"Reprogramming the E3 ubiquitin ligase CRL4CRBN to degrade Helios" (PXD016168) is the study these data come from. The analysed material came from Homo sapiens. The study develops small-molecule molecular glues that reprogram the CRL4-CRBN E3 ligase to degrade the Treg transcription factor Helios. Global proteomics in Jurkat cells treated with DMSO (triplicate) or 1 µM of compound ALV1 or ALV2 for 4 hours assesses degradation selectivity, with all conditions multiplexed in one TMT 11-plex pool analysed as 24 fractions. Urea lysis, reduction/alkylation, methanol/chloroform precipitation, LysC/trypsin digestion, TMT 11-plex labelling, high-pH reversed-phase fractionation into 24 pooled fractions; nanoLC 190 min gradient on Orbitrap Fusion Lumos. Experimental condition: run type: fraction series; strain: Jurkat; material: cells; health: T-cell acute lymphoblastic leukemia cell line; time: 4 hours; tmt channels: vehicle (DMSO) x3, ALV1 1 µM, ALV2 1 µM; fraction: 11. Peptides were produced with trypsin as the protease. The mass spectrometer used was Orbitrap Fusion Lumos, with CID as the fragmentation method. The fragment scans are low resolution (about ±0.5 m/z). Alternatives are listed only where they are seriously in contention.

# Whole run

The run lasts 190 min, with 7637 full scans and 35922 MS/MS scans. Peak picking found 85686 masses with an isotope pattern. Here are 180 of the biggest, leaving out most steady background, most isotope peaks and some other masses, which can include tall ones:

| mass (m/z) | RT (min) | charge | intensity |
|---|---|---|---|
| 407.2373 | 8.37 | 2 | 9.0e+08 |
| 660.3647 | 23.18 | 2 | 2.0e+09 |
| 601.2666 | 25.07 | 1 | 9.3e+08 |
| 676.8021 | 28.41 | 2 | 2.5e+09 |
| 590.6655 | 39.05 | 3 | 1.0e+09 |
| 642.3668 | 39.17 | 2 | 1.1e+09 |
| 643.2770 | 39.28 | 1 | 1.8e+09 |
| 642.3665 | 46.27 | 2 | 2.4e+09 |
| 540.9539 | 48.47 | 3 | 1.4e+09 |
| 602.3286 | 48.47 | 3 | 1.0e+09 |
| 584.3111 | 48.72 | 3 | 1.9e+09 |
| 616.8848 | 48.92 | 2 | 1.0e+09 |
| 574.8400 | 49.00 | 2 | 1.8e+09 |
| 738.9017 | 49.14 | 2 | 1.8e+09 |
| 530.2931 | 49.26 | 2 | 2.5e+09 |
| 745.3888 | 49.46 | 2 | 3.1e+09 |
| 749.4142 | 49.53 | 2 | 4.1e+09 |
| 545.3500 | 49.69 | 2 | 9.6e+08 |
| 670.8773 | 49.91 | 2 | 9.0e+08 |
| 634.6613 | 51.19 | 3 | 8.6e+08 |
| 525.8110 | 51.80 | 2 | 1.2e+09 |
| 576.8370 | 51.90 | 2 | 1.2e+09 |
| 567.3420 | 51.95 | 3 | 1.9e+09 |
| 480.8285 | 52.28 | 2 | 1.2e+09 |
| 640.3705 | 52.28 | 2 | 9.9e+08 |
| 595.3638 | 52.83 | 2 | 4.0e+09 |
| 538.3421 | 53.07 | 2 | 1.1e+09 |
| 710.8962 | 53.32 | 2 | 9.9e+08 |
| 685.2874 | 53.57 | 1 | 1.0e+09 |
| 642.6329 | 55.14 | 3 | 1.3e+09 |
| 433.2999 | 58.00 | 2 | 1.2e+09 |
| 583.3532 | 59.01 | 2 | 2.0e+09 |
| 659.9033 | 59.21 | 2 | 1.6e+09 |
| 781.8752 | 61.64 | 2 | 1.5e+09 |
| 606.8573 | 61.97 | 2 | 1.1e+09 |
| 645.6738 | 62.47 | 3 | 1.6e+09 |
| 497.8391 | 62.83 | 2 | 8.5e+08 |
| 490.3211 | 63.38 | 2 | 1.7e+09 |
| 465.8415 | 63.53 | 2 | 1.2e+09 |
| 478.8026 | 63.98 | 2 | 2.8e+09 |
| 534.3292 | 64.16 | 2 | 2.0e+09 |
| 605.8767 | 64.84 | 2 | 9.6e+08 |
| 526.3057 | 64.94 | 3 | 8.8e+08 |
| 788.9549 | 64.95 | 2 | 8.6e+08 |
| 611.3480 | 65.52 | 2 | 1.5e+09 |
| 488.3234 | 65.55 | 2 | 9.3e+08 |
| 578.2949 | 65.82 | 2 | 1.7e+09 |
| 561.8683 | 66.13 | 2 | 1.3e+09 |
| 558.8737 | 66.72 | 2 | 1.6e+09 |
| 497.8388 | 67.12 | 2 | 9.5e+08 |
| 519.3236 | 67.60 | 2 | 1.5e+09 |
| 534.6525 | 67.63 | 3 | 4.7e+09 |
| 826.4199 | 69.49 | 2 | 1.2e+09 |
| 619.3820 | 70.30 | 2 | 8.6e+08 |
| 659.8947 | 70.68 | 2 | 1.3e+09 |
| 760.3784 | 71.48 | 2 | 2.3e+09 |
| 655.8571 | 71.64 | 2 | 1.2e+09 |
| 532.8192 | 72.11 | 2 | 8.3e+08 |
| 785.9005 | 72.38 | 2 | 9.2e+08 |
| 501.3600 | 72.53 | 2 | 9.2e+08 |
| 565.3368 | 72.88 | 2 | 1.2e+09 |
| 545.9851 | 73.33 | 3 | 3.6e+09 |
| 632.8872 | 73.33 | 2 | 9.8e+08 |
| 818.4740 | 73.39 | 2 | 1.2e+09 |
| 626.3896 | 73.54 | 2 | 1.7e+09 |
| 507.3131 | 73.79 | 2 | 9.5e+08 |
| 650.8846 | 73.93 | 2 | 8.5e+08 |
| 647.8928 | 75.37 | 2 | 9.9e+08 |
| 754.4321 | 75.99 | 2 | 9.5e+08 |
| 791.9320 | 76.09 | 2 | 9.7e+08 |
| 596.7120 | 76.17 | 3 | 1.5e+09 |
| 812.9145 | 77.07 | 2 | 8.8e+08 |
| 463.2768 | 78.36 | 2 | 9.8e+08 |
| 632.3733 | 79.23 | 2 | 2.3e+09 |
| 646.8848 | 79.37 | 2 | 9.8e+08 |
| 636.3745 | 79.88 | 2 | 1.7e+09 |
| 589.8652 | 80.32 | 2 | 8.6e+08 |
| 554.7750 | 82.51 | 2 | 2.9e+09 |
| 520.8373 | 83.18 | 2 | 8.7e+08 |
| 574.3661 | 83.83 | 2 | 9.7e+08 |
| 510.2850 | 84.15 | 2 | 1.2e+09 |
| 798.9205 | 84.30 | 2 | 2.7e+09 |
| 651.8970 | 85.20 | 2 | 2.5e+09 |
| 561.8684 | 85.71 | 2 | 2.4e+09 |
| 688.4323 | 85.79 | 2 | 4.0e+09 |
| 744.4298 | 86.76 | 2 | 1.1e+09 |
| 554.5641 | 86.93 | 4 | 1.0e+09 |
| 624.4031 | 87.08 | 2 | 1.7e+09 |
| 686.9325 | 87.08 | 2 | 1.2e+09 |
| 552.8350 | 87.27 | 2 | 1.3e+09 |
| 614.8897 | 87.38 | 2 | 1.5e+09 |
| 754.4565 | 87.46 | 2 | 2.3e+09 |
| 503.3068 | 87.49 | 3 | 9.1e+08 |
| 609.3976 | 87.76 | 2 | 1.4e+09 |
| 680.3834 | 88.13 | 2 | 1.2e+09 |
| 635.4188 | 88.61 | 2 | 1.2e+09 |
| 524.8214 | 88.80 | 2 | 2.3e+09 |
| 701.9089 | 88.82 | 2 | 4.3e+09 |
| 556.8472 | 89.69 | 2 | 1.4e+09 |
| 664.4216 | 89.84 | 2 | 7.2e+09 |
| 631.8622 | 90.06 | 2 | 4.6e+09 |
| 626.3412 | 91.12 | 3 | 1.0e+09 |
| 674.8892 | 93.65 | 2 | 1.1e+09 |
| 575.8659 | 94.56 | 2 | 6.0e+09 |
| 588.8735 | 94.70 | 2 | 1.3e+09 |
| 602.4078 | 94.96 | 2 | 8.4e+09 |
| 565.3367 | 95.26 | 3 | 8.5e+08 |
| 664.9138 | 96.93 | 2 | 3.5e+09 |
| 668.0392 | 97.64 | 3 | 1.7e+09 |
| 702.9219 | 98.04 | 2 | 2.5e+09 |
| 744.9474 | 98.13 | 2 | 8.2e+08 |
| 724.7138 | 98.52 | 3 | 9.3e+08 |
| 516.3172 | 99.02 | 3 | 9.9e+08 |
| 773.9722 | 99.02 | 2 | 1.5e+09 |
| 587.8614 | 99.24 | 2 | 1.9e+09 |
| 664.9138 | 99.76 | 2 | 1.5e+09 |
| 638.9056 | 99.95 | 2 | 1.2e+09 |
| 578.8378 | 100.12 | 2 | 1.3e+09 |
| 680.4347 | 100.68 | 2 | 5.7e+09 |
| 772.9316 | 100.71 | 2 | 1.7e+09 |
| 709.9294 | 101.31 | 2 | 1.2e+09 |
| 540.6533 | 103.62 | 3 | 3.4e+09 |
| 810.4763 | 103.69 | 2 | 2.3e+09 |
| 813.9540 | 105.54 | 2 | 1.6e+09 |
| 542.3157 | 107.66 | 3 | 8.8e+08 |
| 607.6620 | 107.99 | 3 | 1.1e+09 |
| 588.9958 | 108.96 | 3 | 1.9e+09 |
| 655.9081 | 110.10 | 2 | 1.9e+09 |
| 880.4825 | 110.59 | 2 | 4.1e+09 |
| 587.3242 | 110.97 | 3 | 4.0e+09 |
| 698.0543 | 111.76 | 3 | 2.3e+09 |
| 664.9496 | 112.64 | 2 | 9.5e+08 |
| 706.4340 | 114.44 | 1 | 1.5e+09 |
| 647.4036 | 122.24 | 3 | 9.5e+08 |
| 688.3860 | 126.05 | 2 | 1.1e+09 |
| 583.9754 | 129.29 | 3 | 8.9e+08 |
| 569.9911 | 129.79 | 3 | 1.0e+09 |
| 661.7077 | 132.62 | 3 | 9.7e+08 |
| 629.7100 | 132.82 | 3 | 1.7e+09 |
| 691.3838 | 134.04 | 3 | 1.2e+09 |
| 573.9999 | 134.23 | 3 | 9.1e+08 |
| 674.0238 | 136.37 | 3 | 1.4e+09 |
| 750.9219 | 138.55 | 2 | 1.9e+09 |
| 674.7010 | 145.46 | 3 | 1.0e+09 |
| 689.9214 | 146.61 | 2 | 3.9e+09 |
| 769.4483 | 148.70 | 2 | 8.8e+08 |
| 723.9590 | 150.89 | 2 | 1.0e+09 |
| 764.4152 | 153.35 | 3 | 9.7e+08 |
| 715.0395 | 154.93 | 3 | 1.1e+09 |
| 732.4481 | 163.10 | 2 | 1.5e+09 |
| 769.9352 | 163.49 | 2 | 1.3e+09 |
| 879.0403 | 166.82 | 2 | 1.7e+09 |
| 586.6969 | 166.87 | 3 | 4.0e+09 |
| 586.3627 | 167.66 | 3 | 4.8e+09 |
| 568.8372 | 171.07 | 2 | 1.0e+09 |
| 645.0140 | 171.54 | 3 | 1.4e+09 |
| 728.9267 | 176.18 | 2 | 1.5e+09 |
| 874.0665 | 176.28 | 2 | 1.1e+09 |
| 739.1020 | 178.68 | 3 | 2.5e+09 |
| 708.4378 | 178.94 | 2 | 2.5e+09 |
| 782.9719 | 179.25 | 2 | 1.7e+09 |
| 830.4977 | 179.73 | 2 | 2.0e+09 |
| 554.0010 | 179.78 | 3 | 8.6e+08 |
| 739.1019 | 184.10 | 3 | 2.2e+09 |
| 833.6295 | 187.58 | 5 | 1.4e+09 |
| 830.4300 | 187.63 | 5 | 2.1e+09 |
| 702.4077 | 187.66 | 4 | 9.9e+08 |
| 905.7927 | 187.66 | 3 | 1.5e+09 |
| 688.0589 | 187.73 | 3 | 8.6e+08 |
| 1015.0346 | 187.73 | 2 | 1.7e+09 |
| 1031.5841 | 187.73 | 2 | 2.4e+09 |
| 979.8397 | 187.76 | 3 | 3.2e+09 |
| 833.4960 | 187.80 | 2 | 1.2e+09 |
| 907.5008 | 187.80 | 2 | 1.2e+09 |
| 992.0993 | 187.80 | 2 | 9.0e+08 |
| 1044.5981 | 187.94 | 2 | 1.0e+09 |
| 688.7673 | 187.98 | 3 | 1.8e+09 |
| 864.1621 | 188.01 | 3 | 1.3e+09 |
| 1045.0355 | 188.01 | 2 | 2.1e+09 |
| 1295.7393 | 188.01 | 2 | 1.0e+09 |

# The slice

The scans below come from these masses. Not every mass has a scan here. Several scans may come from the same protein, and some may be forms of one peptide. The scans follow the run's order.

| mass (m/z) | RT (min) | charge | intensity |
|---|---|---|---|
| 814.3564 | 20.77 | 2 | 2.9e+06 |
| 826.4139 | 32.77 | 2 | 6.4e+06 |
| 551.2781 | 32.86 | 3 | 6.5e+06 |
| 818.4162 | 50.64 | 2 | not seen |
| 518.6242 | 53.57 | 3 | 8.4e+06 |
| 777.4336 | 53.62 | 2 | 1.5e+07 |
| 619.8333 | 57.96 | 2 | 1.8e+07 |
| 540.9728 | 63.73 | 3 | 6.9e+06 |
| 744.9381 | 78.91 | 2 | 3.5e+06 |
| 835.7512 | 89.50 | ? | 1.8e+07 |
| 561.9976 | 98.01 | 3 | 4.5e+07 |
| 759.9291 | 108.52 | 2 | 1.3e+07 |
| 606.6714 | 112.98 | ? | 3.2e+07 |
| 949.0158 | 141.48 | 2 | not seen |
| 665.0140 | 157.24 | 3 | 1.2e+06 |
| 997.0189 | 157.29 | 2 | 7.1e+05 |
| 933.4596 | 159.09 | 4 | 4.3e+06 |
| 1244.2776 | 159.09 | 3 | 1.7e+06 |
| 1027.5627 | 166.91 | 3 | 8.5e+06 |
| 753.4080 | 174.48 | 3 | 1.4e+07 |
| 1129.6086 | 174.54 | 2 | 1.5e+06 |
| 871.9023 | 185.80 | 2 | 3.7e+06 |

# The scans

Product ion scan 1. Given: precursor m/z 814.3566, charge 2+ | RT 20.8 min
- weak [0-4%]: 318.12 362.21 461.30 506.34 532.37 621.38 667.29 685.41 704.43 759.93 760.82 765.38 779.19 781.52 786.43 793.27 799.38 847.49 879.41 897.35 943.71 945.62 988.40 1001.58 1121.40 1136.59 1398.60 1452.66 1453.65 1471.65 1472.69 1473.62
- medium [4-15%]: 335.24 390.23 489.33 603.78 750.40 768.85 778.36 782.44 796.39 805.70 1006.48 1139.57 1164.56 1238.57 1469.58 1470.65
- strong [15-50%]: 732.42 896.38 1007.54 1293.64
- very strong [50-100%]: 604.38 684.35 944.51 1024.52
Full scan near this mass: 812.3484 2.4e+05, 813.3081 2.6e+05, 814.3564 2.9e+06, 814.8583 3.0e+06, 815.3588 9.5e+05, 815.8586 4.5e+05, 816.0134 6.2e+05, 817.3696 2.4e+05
Ion assignments: 604.38 is b3 | 684.35 is y5 | 944.51 is b6 | 1024.52 is y8 | 1007.54 is y8-NH3 | 732.42 is b4 | 1293.64 is b9 | 896.38 is y7 | 1006.48 is y8-H2O | 782.44 is y6-NH3 | 335.24 is y2 | 390.23 is b1 | 1139.57 is y9 | 1238.57 is y10 | 1164.56 is b8 | 489.33 is b2 | 799.38 is y6 | 362.21 is a1 | 1001.58 is b7 | 685.41 is y5 M+1 | 1453.65 is b10 | 879.41 is y7-NH3 | 704.43 is a4 | 945.62 is b6 M+1 | 461.30 is a2 | 897.35 is y7 M+1
Leading candidate: (+229.16)-C(+57.02)VDQPDGYEC(+57.02)R
Estimated probability: 99%

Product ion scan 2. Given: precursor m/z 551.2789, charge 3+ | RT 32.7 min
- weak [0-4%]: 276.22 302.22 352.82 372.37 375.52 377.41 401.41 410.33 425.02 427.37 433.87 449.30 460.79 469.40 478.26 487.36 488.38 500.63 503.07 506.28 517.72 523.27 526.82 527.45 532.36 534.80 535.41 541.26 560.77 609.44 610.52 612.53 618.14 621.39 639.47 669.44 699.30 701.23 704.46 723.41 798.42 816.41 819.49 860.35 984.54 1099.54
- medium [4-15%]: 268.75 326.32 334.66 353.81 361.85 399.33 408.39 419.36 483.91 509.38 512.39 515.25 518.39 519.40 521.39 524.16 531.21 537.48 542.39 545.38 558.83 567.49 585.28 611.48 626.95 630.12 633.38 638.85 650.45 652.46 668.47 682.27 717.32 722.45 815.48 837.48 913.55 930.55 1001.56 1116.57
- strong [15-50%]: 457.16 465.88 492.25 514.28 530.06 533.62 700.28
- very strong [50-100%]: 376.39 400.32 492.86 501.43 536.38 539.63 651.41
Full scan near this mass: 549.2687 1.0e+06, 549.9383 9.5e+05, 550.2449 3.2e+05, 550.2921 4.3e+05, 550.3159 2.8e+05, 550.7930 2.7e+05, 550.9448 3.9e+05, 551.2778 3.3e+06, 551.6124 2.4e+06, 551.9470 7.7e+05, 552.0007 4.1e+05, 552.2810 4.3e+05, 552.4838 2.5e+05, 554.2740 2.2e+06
Ion assignments: 651.41 is y3 | 501.43 is b8++ | 400.32 is b2 | 492.86 is y6++ | 536.38 is y2 | 376.39 is y1 | 465.88 is b7++ | 611.48 is b4 | 638.85 is b10++ | 521.39 is y7++ | 408.39 is b6++ | 558.83 is b9++ | 268.75 is y2++ | 650.45 is b5-H2O | 837.48 is y5 | 545.38 is prec-H2O+++ | 722.45 is y4 | 815.48 is b6 | 419.36 is y5++ | 518.39 is y2-H2O | 361.85 is y4++ | 668.47 is b5 | 633.38 is y3-H2O | 930.55 is b7 | 1001.56 is b8 | 626.95 is y9++ | 537.48 is y2 M+1 | 652.46 is y3 M+1 | 1116.57 is b9 | 798.42 is b6-NH3 | 704.46 is y4-H2O | 1099.54 is b9-NH3 | 401.41 is b2 M+1 | 984.54 is y6 | 377.41 is y1 M+1 | 819.49 is y5-H2O | 612.53 is b4 M+1 | 669.44 is b5 M+1 | 816.41 is b6 M+1 | 723.41 is y4 M+1
Leading candidate: (+229.16)-GLPNGM(+15.99)DADC(+57.02)K(+229.16)
Estimated probability: 99%

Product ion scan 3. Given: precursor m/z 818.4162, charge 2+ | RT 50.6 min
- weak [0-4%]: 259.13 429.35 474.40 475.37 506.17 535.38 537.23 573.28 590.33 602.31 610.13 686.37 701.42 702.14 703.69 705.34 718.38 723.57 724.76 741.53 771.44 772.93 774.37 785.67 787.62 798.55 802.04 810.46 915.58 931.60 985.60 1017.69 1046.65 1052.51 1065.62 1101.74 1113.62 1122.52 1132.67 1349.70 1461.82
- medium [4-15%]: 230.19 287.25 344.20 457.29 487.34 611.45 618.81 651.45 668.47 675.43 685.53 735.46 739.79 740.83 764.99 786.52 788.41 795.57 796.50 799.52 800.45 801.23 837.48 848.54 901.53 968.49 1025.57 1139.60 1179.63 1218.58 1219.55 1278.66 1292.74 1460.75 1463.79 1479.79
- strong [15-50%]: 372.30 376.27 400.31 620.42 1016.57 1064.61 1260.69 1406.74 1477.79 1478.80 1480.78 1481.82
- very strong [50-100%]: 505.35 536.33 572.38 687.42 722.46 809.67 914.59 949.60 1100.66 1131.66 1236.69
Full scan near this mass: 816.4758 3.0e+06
Compared with scan 2, this peptide measures about 16.00 Da lighter. Shared peaks include scan 2's b2, b4, b5, y1, y2, y3, y4 and y5. Moved by the same mass, divided by the ion's charge: that scan's b6 to 799.52, b7 to 914.59, b8 to 985.60, b9 to 1100.66, y9++ to 618.81.
Ion assignments: 1236.69 is y9 | 536.33 is y2 | 1100.66 is b9 | 914.59 is b7 | 722.46 is y4 | 809.67 is prec-H2O++ | 400.31 is b2 | 372.30 is a2 | 376.27 is y1 | 1260.69 is b10 | 287.25 is b1 | 1025.57 is y7 | 651.45 is y3 | 799.52 is b6 | 837.48 is y5 | 618.81 is y9++ | 611.45 is b4 | 1219.55 is y9-NH3 | 668.47 is b5 | 1139.60 is y8 | 675.43 is y10++ | 1218.58 is y9-H2O | 1349.70 is y10 | 537.23 is y2 M+1 | 985.60 is b8 | 705.34 is y4-NH3 | 915.58 is b7 M+1 | 723.57 is y4 M+1 | 1101.74 is b9 M+1 | 1122.52 is y8-NH3
Leading candidate: (+229.16)-GLPNGMDADC(+57.02)K(+229.16)
Estimated probability: 99%

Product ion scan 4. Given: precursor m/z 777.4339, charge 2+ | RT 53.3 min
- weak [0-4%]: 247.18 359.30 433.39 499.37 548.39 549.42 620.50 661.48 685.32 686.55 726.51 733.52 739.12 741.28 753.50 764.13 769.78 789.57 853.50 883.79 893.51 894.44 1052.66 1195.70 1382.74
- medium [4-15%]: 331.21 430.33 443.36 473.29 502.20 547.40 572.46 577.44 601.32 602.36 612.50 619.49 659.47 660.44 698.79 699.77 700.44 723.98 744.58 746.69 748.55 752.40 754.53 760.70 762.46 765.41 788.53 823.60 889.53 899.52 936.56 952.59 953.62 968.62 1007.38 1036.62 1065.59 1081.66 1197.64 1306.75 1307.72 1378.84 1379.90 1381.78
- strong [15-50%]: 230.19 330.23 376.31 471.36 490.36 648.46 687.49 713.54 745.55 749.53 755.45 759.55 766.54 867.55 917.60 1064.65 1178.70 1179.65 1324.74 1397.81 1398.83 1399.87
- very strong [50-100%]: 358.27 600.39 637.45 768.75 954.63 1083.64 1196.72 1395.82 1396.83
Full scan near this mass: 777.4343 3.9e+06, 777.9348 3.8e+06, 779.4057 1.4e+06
Ion assignments: 1196.72 is y8 | 954.63 is y6 | 768.75 is prec-H2O++ | 600.39 is b3 | 1083.64 is y7 | 637.45 is y3 | 358.27 is b1 | 917.60 is b6 | 471.36 is b2 | 1178.70 is b8 | 867.55 is y5 | 490.36 is y2 | 687.49 is b4 | 1064.65 is b7 | 376.31 is y1 | 749.53 is y4-NH3 | 766.54 is y4 | 330.23 is a1 | 443.36 is a2 | 601.32 is b3 M+1 | 572.46 is a3 | 788.53 is b5 | 899.52 is b6-H2O | 473.29 is y2-NH3 | 1197.64 is y8 M+1 | 936.56 is y6-H2O | 889.53 is a6 | 619.49 is y3-H2O | 748.55 is y4-H2O | 659.47 is a4 | 1036.62 is a7 | 789.57 is b5 M+1
Leading candidate: (+229.16)-QLESTEFNK(+229.16)
Estimated probability: 99%

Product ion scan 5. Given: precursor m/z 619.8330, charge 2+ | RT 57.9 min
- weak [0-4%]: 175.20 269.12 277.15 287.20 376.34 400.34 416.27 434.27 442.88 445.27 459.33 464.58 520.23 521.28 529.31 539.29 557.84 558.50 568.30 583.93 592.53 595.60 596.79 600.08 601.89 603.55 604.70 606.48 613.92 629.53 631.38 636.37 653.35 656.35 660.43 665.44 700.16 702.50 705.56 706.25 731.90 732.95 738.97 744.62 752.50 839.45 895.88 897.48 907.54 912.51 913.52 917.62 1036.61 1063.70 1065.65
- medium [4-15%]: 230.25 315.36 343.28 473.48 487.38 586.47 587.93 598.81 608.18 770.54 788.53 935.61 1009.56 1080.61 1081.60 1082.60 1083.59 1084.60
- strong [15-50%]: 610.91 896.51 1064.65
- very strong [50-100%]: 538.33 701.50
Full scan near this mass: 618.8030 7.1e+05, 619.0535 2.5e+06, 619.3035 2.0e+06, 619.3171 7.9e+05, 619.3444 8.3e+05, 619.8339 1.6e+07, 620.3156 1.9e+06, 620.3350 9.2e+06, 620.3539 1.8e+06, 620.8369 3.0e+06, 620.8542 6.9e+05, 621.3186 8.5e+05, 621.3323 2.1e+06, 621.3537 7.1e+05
Ion assignments: 701.50 is b5 | 538.33 is y4 | 1064.65 is b8 | 896.51 is y8 | 610.91 is prec-H2O++ | 935.61 is b7 | 788.53 is b6 | 343.28 is b1 | 586.47 is b4 | 487.38 is b3 | 315.36 is a1 | 770.54 is b6-H2O | 839.45 is y7 | 917.62 is b7-H2O | 1036.61 is a8 | 653.35 is y5 | 752.50 is y6 | 400.34 is b2 | 539.29 is y4 M+1 | 702.50 is b5 M+1 | 897.48 is y8 M+1 | 1065.65 is b8 M+1
Leading candidate: (+229.16)-LGSVDSFER
Estimated probability: 99%

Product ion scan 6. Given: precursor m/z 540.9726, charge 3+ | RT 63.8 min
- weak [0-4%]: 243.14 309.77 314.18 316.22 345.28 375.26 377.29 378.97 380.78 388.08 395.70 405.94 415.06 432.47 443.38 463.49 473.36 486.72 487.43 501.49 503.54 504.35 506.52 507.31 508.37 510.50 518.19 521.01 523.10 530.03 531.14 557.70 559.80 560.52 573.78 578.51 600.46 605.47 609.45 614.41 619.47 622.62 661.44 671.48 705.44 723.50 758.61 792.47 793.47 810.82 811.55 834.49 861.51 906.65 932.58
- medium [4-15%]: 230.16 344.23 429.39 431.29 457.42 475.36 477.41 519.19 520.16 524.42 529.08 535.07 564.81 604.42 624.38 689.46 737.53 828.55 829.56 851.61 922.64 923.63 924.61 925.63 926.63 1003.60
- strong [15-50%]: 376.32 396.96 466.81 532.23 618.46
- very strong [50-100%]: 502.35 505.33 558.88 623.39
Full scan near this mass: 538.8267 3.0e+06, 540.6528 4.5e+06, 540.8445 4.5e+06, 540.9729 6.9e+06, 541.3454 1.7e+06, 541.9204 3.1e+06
Ion assignments: 502.35 is b8++ | 505.33 is y2 | 558.88 is b9++ | 623.39 is b10++ | 376.32 is y1 | 466.81 is b7++ | 618.46 is y3 | 431.29 is b6++ | 1003.60 is b8 | 689.46 is y4 | 932.58 is b7 | 487.43 is y2-H2O | 501.49 is b3 | 377.29 is y1 M+1 | 600.46 is y3-H2O | 309.77 is y3++ | 473.36 is a3 | 506.52 is y2 M+1 | 619.47 is y3 M+1
Leading candidate: (+229.16)-ATVC(+57.02)EAAALEK(+229.16)
Estimated probability: 99%

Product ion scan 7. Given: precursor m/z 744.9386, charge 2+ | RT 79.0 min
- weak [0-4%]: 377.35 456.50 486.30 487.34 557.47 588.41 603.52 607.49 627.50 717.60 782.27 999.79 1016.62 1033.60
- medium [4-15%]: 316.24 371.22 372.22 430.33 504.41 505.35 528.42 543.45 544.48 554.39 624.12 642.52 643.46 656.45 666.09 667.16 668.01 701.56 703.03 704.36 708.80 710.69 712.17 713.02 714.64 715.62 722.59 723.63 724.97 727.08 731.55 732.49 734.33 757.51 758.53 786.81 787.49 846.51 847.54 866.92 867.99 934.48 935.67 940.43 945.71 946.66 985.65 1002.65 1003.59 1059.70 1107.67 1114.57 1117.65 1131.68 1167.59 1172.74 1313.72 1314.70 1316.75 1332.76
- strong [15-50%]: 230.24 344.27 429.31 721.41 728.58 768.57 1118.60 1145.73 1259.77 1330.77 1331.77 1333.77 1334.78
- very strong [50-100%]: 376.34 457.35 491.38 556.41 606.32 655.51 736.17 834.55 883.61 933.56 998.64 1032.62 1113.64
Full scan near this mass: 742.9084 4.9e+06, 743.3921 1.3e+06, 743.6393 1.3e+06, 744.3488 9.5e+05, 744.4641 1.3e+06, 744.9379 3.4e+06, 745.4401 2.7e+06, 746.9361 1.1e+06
Ion assignments: 376.34 is y1 | 1113.64 is b8 | 556.41 is b3 | 933.56 is y6 | 1032.62 is y7 | 491.38 is y2 | 883.61 is b6 | 606.32 is y3 | 998.64 is b7 | 655.51 is b4 | 834.55 is y5 | 457.35 is b2 | 736.17 is prec-H2O++ | 721.41 is y4 | 344.27 is b1 | 768.57 is b5 | 429.31 is a2 | 1145.73 is y8 | 722.59 is y4 M+1 | 1114.57 is b8 M+1 | 656.45 is b4 M+1 | 316.24 is a1 | 528.42 is a3 | 704.36 is y4-NH3 | 934.48 is y6 M+1 | 557.47 is b3 M+1 | 588.41 is y3-H2O | 607.49 is y3 M+1 | 999.79 is b7 M+1 | 1033.60 is y7 M+1 | 377.35 is y1 M+1 | 627.50 is a4
Leading candidate: (+229.16)-NIVVIDDDK(+229.16)
Estimated probability: 99%

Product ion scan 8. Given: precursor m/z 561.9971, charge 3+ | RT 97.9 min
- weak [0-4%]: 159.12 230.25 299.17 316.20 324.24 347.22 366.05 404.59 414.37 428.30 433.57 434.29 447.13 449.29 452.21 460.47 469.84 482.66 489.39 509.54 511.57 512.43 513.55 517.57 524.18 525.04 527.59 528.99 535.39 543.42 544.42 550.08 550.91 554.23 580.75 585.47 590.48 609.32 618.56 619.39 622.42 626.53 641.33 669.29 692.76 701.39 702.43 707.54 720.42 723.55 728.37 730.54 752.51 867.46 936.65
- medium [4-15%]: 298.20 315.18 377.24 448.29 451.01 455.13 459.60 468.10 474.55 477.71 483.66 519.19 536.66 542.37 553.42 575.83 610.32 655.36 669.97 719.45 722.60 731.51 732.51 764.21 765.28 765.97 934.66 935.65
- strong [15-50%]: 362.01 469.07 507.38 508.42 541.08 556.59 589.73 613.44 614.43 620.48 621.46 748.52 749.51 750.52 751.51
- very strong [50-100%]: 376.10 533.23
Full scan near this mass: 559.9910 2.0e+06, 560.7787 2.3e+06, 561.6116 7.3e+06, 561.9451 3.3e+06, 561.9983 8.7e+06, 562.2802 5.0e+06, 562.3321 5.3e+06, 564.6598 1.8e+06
Ion assignments: 533.23 is b7++ | 376.10 is b5++ | 620.48 is y3 | 589.73 is b8++ | 469.07 is b6++ | 507.38 is y2 | 750.52 is b5 | 748.52 is y4 | 613.44 is b4 | 508.42 is y2 M+1 | 934.66 is y5 | 468.10 is y5++ | 542.37 is b3 | 731.51 is y4-NH3 | 543.42 is b3 M+1 | 730.54 is y4-H2O | 489.39 is y2-H2O | 414.37 is b2
Leading candidate: (+229.16)-ALQAHWQLMK(+229.16)
Estimated probability: 99%

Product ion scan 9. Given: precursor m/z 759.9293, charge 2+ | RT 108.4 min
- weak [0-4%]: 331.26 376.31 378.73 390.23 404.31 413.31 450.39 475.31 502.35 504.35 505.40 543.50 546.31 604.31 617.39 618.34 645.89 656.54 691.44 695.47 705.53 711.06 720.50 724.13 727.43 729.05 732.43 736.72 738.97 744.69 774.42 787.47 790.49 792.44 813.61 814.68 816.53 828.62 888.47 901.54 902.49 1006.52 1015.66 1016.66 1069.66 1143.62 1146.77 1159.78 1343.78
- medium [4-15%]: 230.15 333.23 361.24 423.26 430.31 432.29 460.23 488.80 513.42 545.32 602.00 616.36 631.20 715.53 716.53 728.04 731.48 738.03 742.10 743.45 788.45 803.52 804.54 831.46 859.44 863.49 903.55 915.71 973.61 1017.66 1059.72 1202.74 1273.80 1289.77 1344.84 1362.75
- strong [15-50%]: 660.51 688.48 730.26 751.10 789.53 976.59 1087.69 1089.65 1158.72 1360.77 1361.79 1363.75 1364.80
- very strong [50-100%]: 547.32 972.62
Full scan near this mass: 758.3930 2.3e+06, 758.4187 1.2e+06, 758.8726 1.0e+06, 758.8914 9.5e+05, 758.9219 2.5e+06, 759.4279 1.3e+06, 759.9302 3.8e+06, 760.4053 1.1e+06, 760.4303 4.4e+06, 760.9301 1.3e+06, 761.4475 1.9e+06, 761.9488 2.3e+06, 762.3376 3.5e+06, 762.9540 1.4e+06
Ion assignments: 972.62 is y10 | 547.32 is b3 | 1158.72 is y12 | 751.10 is prec-H2O++ | 976.59 is b8 | 1089.65 is b9 | 1087.69 is y11 | 863.49 is b7 | 361.24 is b1 | 432.29 is b2 | 1202.74 is b10 | 1344.84 is b12 | 1273.80 is b11 | 973.61 is y10 M+1 | 430.31 is y4 | 915.71 is y9 | 333.23 is a1 | 604.31 is b4 | 656.54 is y6 | 828.62 is y8 | 691.44 is b5 | 792.44 is b6 | 774.42 is b6-H2O | 543.50 is y5 | 1159.78 is y12 M+1 | 413.31 is y4-NH3 | 1069.66 is y11-H2O | 404.31 is a2
Leading candidate: (+229.16)-MADGSTALILAAR
Estimated probability: 99%

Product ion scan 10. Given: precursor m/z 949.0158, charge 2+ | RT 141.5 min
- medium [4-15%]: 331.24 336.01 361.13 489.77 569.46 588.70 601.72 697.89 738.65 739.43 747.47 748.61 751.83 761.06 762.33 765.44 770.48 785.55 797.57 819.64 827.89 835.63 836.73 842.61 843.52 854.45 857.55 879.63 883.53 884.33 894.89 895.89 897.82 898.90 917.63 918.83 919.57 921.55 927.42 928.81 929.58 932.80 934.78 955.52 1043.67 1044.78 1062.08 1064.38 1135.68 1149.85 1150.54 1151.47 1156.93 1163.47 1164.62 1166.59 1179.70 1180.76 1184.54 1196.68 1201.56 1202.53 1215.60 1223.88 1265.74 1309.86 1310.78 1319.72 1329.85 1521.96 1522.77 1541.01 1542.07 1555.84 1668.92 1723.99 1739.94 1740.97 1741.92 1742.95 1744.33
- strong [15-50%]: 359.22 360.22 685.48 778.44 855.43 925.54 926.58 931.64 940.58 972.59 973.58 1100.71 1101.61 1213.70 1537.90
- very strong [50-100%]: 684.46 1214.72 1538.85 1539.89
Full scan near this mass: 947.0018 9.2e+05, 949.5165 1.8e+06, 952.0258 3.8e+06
Ion assignments: 1539.89 is y15 M+1 | 1538.85 is y15 | 684.46 is b4 | 1213.70 is y12 | 360.22 is y3 | 685.48 is b4 M+1 | 925.54 is b7 | 359.22 is b1 | 972.59 is y9 | 1537.90 is b13 | 1100.71 is y11 | 854.45 is b6 | 797.57 is b5 | 331.24 is a1 | 762.33 is y7 | 1043.67 is y10 | 1196.68 is y12-NH3 | 361.13 is y3 M+1 | 857.55 is y8-H2O | 955.52 is y9-NH3 | 569.46 is b3 | 1310.78 is y13-H2O | 1309.86 is b11 | 1135.68 is b9
Leading candidate: (+229.16)-EPLDLGAPISSLDGQR
Estimated probability: 99%

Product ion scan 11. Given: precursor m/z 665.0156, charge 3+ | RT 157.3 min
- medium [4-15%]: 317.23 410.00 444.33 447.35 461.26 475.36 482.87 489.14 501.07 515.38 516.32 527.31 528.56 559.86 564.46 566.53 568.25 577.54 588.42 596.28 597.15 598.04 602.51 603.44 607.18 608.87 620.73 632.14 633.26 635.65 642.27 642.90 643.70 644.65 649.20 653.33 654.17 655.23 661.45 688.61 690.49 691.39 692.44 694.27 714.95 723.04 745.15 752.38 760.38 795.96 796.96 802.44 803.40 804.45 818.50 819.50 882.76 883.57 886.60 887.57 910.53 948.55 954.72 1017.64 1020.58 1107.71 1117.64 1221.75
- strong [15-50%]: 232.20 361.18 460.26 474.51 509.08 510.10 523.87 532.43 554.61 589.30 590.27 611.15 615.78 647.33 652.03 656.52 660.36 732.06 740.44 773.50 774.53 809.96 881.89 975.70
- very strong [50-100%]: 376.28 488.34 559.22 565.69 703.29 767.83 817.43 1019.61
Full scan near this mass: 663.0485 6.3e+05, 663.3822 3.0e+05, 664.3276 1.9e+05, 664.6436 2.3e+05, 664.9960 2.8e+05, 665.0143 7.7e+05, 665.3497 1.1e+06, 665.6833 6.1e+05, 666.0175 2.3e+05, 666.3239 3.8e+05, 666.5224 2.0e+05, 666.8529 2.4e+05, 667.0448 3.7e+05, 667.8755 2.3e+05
Ion assignments: 767.83 is b11++ | 703.29 is b10++ | 589.30 is y5 | 881.89 is b13++ | 611.15 is b8++ | 773.50 is y7 | 460.26 is y4 | 554.61 is b7++ | 361.18 is y3 | 523.87 is y9++ | 660.36 is y6 | 774.53 is y7 M+1 | 232.20 is y2 | 590.27 is y5 M+1 | 527.31 is b3 | 690.49 is b4 | 461.26 is y4 M+1 | 886.60 is y8 | 317.23 is b1 | 661.45 is y6 M+1 | 588.42 is y10++
Leading candidate: (+229.16)-SPLYQEC(+57.02)ILAEVEGR
Estimated probability: 90%

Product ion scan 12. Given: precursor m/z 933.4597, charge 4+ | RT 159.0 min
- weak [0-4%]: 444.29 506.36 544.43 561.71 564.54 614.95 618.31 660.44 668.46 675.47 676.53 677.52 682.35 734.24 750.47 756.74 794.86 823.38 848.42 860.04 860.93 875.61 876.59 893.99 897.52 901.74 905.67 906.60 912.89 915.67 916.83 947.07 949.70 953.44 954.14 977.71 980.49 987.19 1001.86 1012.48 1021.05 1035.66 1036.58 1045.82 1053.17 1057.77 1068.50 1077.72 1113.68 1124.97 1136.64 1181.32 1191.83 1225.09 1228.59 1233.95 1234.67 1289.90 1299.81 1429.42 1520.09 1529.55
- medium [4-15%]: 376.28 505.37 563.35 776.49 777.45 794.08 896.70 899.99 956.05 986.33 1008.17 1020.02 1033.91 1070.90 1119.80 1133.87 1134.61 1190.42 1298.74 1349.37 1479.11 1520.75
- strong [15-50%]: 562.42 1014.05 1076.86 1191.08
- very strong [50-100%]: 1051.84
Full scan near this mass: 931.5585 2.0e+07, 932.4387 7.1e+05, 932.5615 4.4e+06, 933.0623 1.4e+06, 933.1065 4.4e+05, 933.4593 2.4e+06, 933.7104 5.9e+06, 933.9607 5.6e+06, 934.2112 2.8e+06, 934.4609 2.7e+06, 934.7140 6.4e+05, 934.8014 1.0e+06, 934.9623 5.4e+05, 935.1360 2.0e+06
Ion assignments: 562.42 is y3 | 1076.86 is y27+++ or b17++ | 1190.42 is b19++ | 563.35 is y3 M+1 | 1133.87 is b18++ | 776.49 is y5 | 505.37 is y2 | 376.28 is y1 | 896.70 is b14++ | 777.45 is y5 M+1 | 675.47 is y4 | 506.36 is y2 M+1 | 544.43 is y3-H2O | 1035.66 is y7 | 953.44 is b15++ | 676.53 is y4 M+1 | 1036.58 is y7 M+1
Leading candidate: (+229.16)-C(+57.02)NNPGEIDVPSHELNC(+57.02)SLLSETC(+57.02)VTIGEK(+229.16)
Estimated probability: 99%

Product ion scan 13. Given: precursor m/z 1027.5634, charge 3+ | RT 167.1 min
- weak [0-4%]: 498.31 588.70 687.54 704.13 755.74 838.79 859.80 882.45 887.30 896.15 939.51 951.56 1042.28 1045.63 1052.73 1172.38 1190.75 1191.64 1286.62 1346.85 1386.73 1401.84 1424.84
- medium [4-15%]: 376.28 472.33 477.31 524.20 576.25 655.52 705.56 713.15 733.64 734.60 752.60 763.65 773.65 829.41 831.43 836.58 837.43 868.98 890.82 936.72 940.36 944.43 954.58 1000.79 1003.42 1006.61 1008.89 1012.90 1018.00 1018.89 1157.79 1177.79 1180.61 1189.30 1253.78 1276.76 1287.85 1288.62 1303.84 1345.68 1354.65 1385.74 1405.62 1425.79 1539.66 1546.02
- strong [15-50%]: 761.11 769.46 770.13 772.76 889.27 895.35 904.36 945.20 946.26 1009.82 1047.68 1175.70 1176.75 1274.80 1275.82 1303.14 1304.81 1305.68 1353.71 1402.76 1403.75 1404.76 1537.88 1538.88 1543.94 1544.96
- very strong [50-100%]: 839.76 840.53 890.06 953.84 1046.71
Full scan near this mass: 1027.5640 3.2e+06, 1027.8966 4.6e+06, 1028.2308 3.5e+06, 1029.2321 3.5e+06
Ion assignments: 1046.71 is y7 | 953.84 is b15++ | 772.76 is y12++ | 1047.68 is y7 M+1 | 1175.70 is y8 | 1543.94 is y12 | 1537.88 is b11 | 1544.96 is y12 M+1 | 904.36 is b14++ | 1538.88 is b11 M+1 | 1176.75 is y8 M+1 | 1274.80 is y9 | 1303.14 is b21++ | 769.46 is b11++ | 895.35 is b14-H2O++ or b14-NH3++ | 1275.82 is y9 M+1 | 713.15 is b10++ | 705.56 is y4 | 472.33 is b2 | 1345.68 is y10 | 836.58 is y5 | 477.31 is y2 | 655.52 is b9++ | 376.28 is y1 | 1157.79 is y8-H2O | 837.43 is y5 M+1 | 1052.73 is b7 | 1424.84 is b10 | 1346.85 is y10 M+1 | 939.51 is b6 | 687.54 is y4-H2O
Leading candidate: NK(+229.16)PQQNLQEDLPTAVEPLMEVTK(+229.16)
Estimated probability: 99%

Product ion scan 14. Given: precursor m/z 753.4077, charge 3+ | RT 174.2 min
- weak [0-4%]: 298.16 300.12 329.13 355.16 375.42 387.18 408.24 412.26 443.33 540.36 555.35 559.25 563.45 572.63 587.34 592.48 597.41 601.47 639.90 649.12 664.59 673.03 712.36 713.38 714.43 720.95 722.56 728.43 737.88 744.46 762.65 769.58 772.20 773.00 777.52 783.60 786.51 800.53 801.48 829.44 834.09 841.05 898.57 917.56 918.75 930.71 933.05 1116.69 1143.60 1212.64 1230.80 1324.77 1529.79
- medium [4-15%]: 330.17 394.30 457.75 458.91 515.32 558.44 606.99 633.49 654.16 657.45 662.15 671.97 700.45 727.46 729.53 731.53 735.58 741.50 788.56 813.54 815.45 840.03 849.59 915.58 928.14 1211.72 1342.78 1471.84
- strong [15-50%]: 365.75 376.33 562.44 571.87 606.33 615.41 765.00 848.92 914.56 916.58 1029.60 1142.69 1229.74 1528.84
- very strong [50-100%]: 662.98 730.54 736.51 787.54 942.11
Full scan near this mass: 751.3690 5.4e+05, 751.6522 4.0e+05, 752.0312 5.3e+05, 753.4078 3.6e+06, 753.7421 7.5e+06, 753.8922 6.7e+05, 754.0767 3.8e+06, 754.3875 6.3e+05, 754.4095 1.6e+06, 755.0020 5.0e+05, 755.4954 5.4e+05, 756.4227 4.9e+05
Ion assignments: 787.54 is y5 | 730.54 is y4 | 662.98 is b10-H2O++ | 942.11 is b15++ | 736.51 is b11++ | 606.33 is b9-H2O++ or y9-H2O++ | 376.33 is y1 | 562.44 is y2 | 916.58 is y6 | 1142.69 is b8 | 914.56 is b6 | 365.75 is y4++ | 571.87 is b8++ | 1029.60 is b7 or y7 | 848.92 is b14++ | 1528.84 is b12 | 765.00 is b12++ | 1229.74 is y9 or b9 | 1211.72 is b9-H2O | 1471.84 is b11 | 671.97 is b10++ | 700.45 is b4 | 515.32 is y7++ or b7++ | 394.30 is y5++ | 840.03 is b14-H2O++ | 815.45 is b5 | 731.53 is y4 M+1 | 727.46 is b11-H2O++ | 1342.78 is b10 | 788.56 is y5 M+1 | 633.49 is y3 | 813.54 is b13++ | 915.58 is b6 M+1 | 587.34 is b3 | 898.57 is y6-H2O | 1116.69 is y8 | 1143.60 is b8 M+1 | 1529.79 is b12 M+1 | 769.58 is y5-H2O | 933.05 is b15-H2O++ | 917.56 is y6 M+1 | 563.45 is y2 M+1
Leading candidate: (+229.16)-DNQIDVDLSLEGPAWK(+229.16)
Estimated probability: 99%

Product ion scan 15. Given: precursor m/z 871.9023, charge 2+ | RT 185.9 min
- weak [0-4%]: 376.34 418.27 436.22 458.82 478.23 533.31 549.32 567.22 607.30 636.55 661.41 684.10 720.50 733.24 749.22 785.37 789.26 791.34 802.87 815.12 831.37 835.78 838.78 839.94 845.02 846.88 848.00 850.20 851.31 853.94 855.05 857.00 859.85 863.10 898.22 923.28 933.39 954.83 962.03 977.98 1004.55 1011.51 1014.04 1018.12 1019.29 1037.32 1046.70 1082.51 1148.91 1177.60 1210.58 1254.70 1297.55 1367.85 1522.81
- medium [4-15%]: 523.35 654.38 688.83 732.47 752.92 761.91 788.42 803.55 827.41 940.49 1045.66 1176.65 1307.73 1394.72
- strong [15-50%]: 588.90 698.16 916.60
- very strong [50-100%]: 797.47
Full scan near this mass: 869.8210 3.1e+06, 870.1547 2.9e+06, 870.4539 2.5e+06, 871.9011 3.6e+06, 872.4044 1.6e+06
Ion assignments: 916.60 is b8 | 698.16 is y6 | 1045.66 is b9 | 1307.73 is b11 | 827.41 is y7 | 1176.65 is b10 | 803.55 is b7 | 732.47 is b6 | 940.49 is y8 | 1394.72 is b12 | 1011.51 is y9 | 661.41 is b5 | 567.22 is y5 | 1082.51 is y10 | 1177.60 is b10 M+1 | 1046.70 is b9 M+1
Leading candidate: (+229.16)-DTSGAAALEMMSQAM
Estimated probability: 99%

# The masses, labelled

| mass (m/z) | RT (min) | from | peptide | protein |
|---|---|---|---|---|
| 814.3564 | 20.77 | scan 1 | (+229.16)-C(+57.02)VDQPDGYEC(+57.02)R | NOTCH3 |
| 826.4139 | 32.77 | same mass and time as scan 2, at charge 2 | (+229.16)-GLPNGM(+15.99)DADC(+57.02)K(+229.16) | PUM2 |
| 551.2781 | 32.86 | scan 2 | (+229.16)-GLPNGM(+15.99)DADC(+57.02)K(+229.16) | PUM2 |
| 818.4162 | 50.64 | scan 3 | (+229.16)-GLPNGMDADC(+57.02)K(+229.16) | PUM2 |
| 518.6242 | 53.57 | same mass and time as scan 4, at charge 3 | (+229.16)-QLESTEFNK(+229.16) | PHF3 |
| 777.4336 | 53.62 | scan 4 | (+229.16)-QLESTEFNK(+229.16) | PHF3 |
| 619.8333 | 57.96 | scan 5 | (+229.16)-LGSVDSFER | TBC1D4 |
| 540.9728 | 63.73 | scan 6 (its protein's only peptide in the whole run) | (+229.16)-ATVC(+57.02)EAAALEK(+229.16) | ZDHHC18 (rests on one peptide) |
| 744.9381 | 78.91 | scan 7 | (+229.16)-NIVVIDDDK(+229.16) | ELF2 (or a close relative) |
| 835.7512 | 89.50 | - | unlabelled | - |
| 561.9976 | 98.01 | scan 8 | (+229.16)-ALQAHWQLMK(+229.16) | MCRS1 |
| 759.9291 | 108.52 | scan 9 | (+229.16)-MADGSTALILAAR | NOTCH3 |
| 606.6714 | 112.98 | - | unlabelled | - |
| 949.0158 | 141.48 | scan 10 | (+229.16)-EPLDLGAPISSLDGQR | RGS12 |
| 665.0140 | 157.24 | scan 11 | (+229.16)-SPLYQEC(+57.02)ILAEVEGR | RGS12 |
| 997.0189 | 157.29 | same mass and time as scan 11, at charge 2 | (+229.16)-SPLYQEC(+57.02)ILAEVEGR | RGS12 |
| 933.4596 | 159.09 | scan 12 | (+229.16)-C(+57.02)NNPGEIDVPSHELNC(+57.02)SLLSETC(+57.02)VTIGEK(+229.16) | PHF3 |
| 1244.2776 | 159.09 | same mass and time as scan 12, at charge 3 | (+229.16)-C(+57.02)NNPGEIDVPSHELNC(+57.02)SLLSETC(+57.02)VTIGEK(+229.16) | PHF3 |
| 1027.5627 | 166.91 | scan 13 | NK(+229.16)PQQNLQEDLPTAVEPLMEVTK(+229.16) | PHF3 |
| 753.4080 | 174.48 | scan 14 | (+229.16)-DNQIDVDLSLEGPAWK(+229.16) | MCRS1 |
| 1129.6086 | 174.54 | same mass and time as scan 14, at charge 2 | (+229.16)-DNQIDVDLSLEGPAWK(+229.16) | MCRS1 |
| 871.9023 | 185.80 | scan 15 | (+229.16)-DTSGAAALEMMSQAM | PAF1 |

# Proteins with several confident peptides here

- Scans 1 and 9: 2 peptides of Neurogenic locus notch homolog protein 3 (NOTCH3, Q9UM47). These scans cover residues 522-532 and 1903-1915 of its 2321 residues.
- Scans 4, 12 and 13: 3 peptides of PHD finger protein 3 (PHF3, Q92576). These scans cover residues 240-268, 410-418 and 1411-1433 of its 2039 residues.
- Scans 8 and 14: 2 peptides of Microspherule protein 1 (MCRS1, Q96EZ8). These scans cover residues 250-259 and 371-386 of its 462 residues.
- Scans 10 and 11: 2 peptides of Regulator of G-protein signaling 12 (RGS12, O14924). These scans cover residues 825-839 and 1083-1098 of its 1447 residues.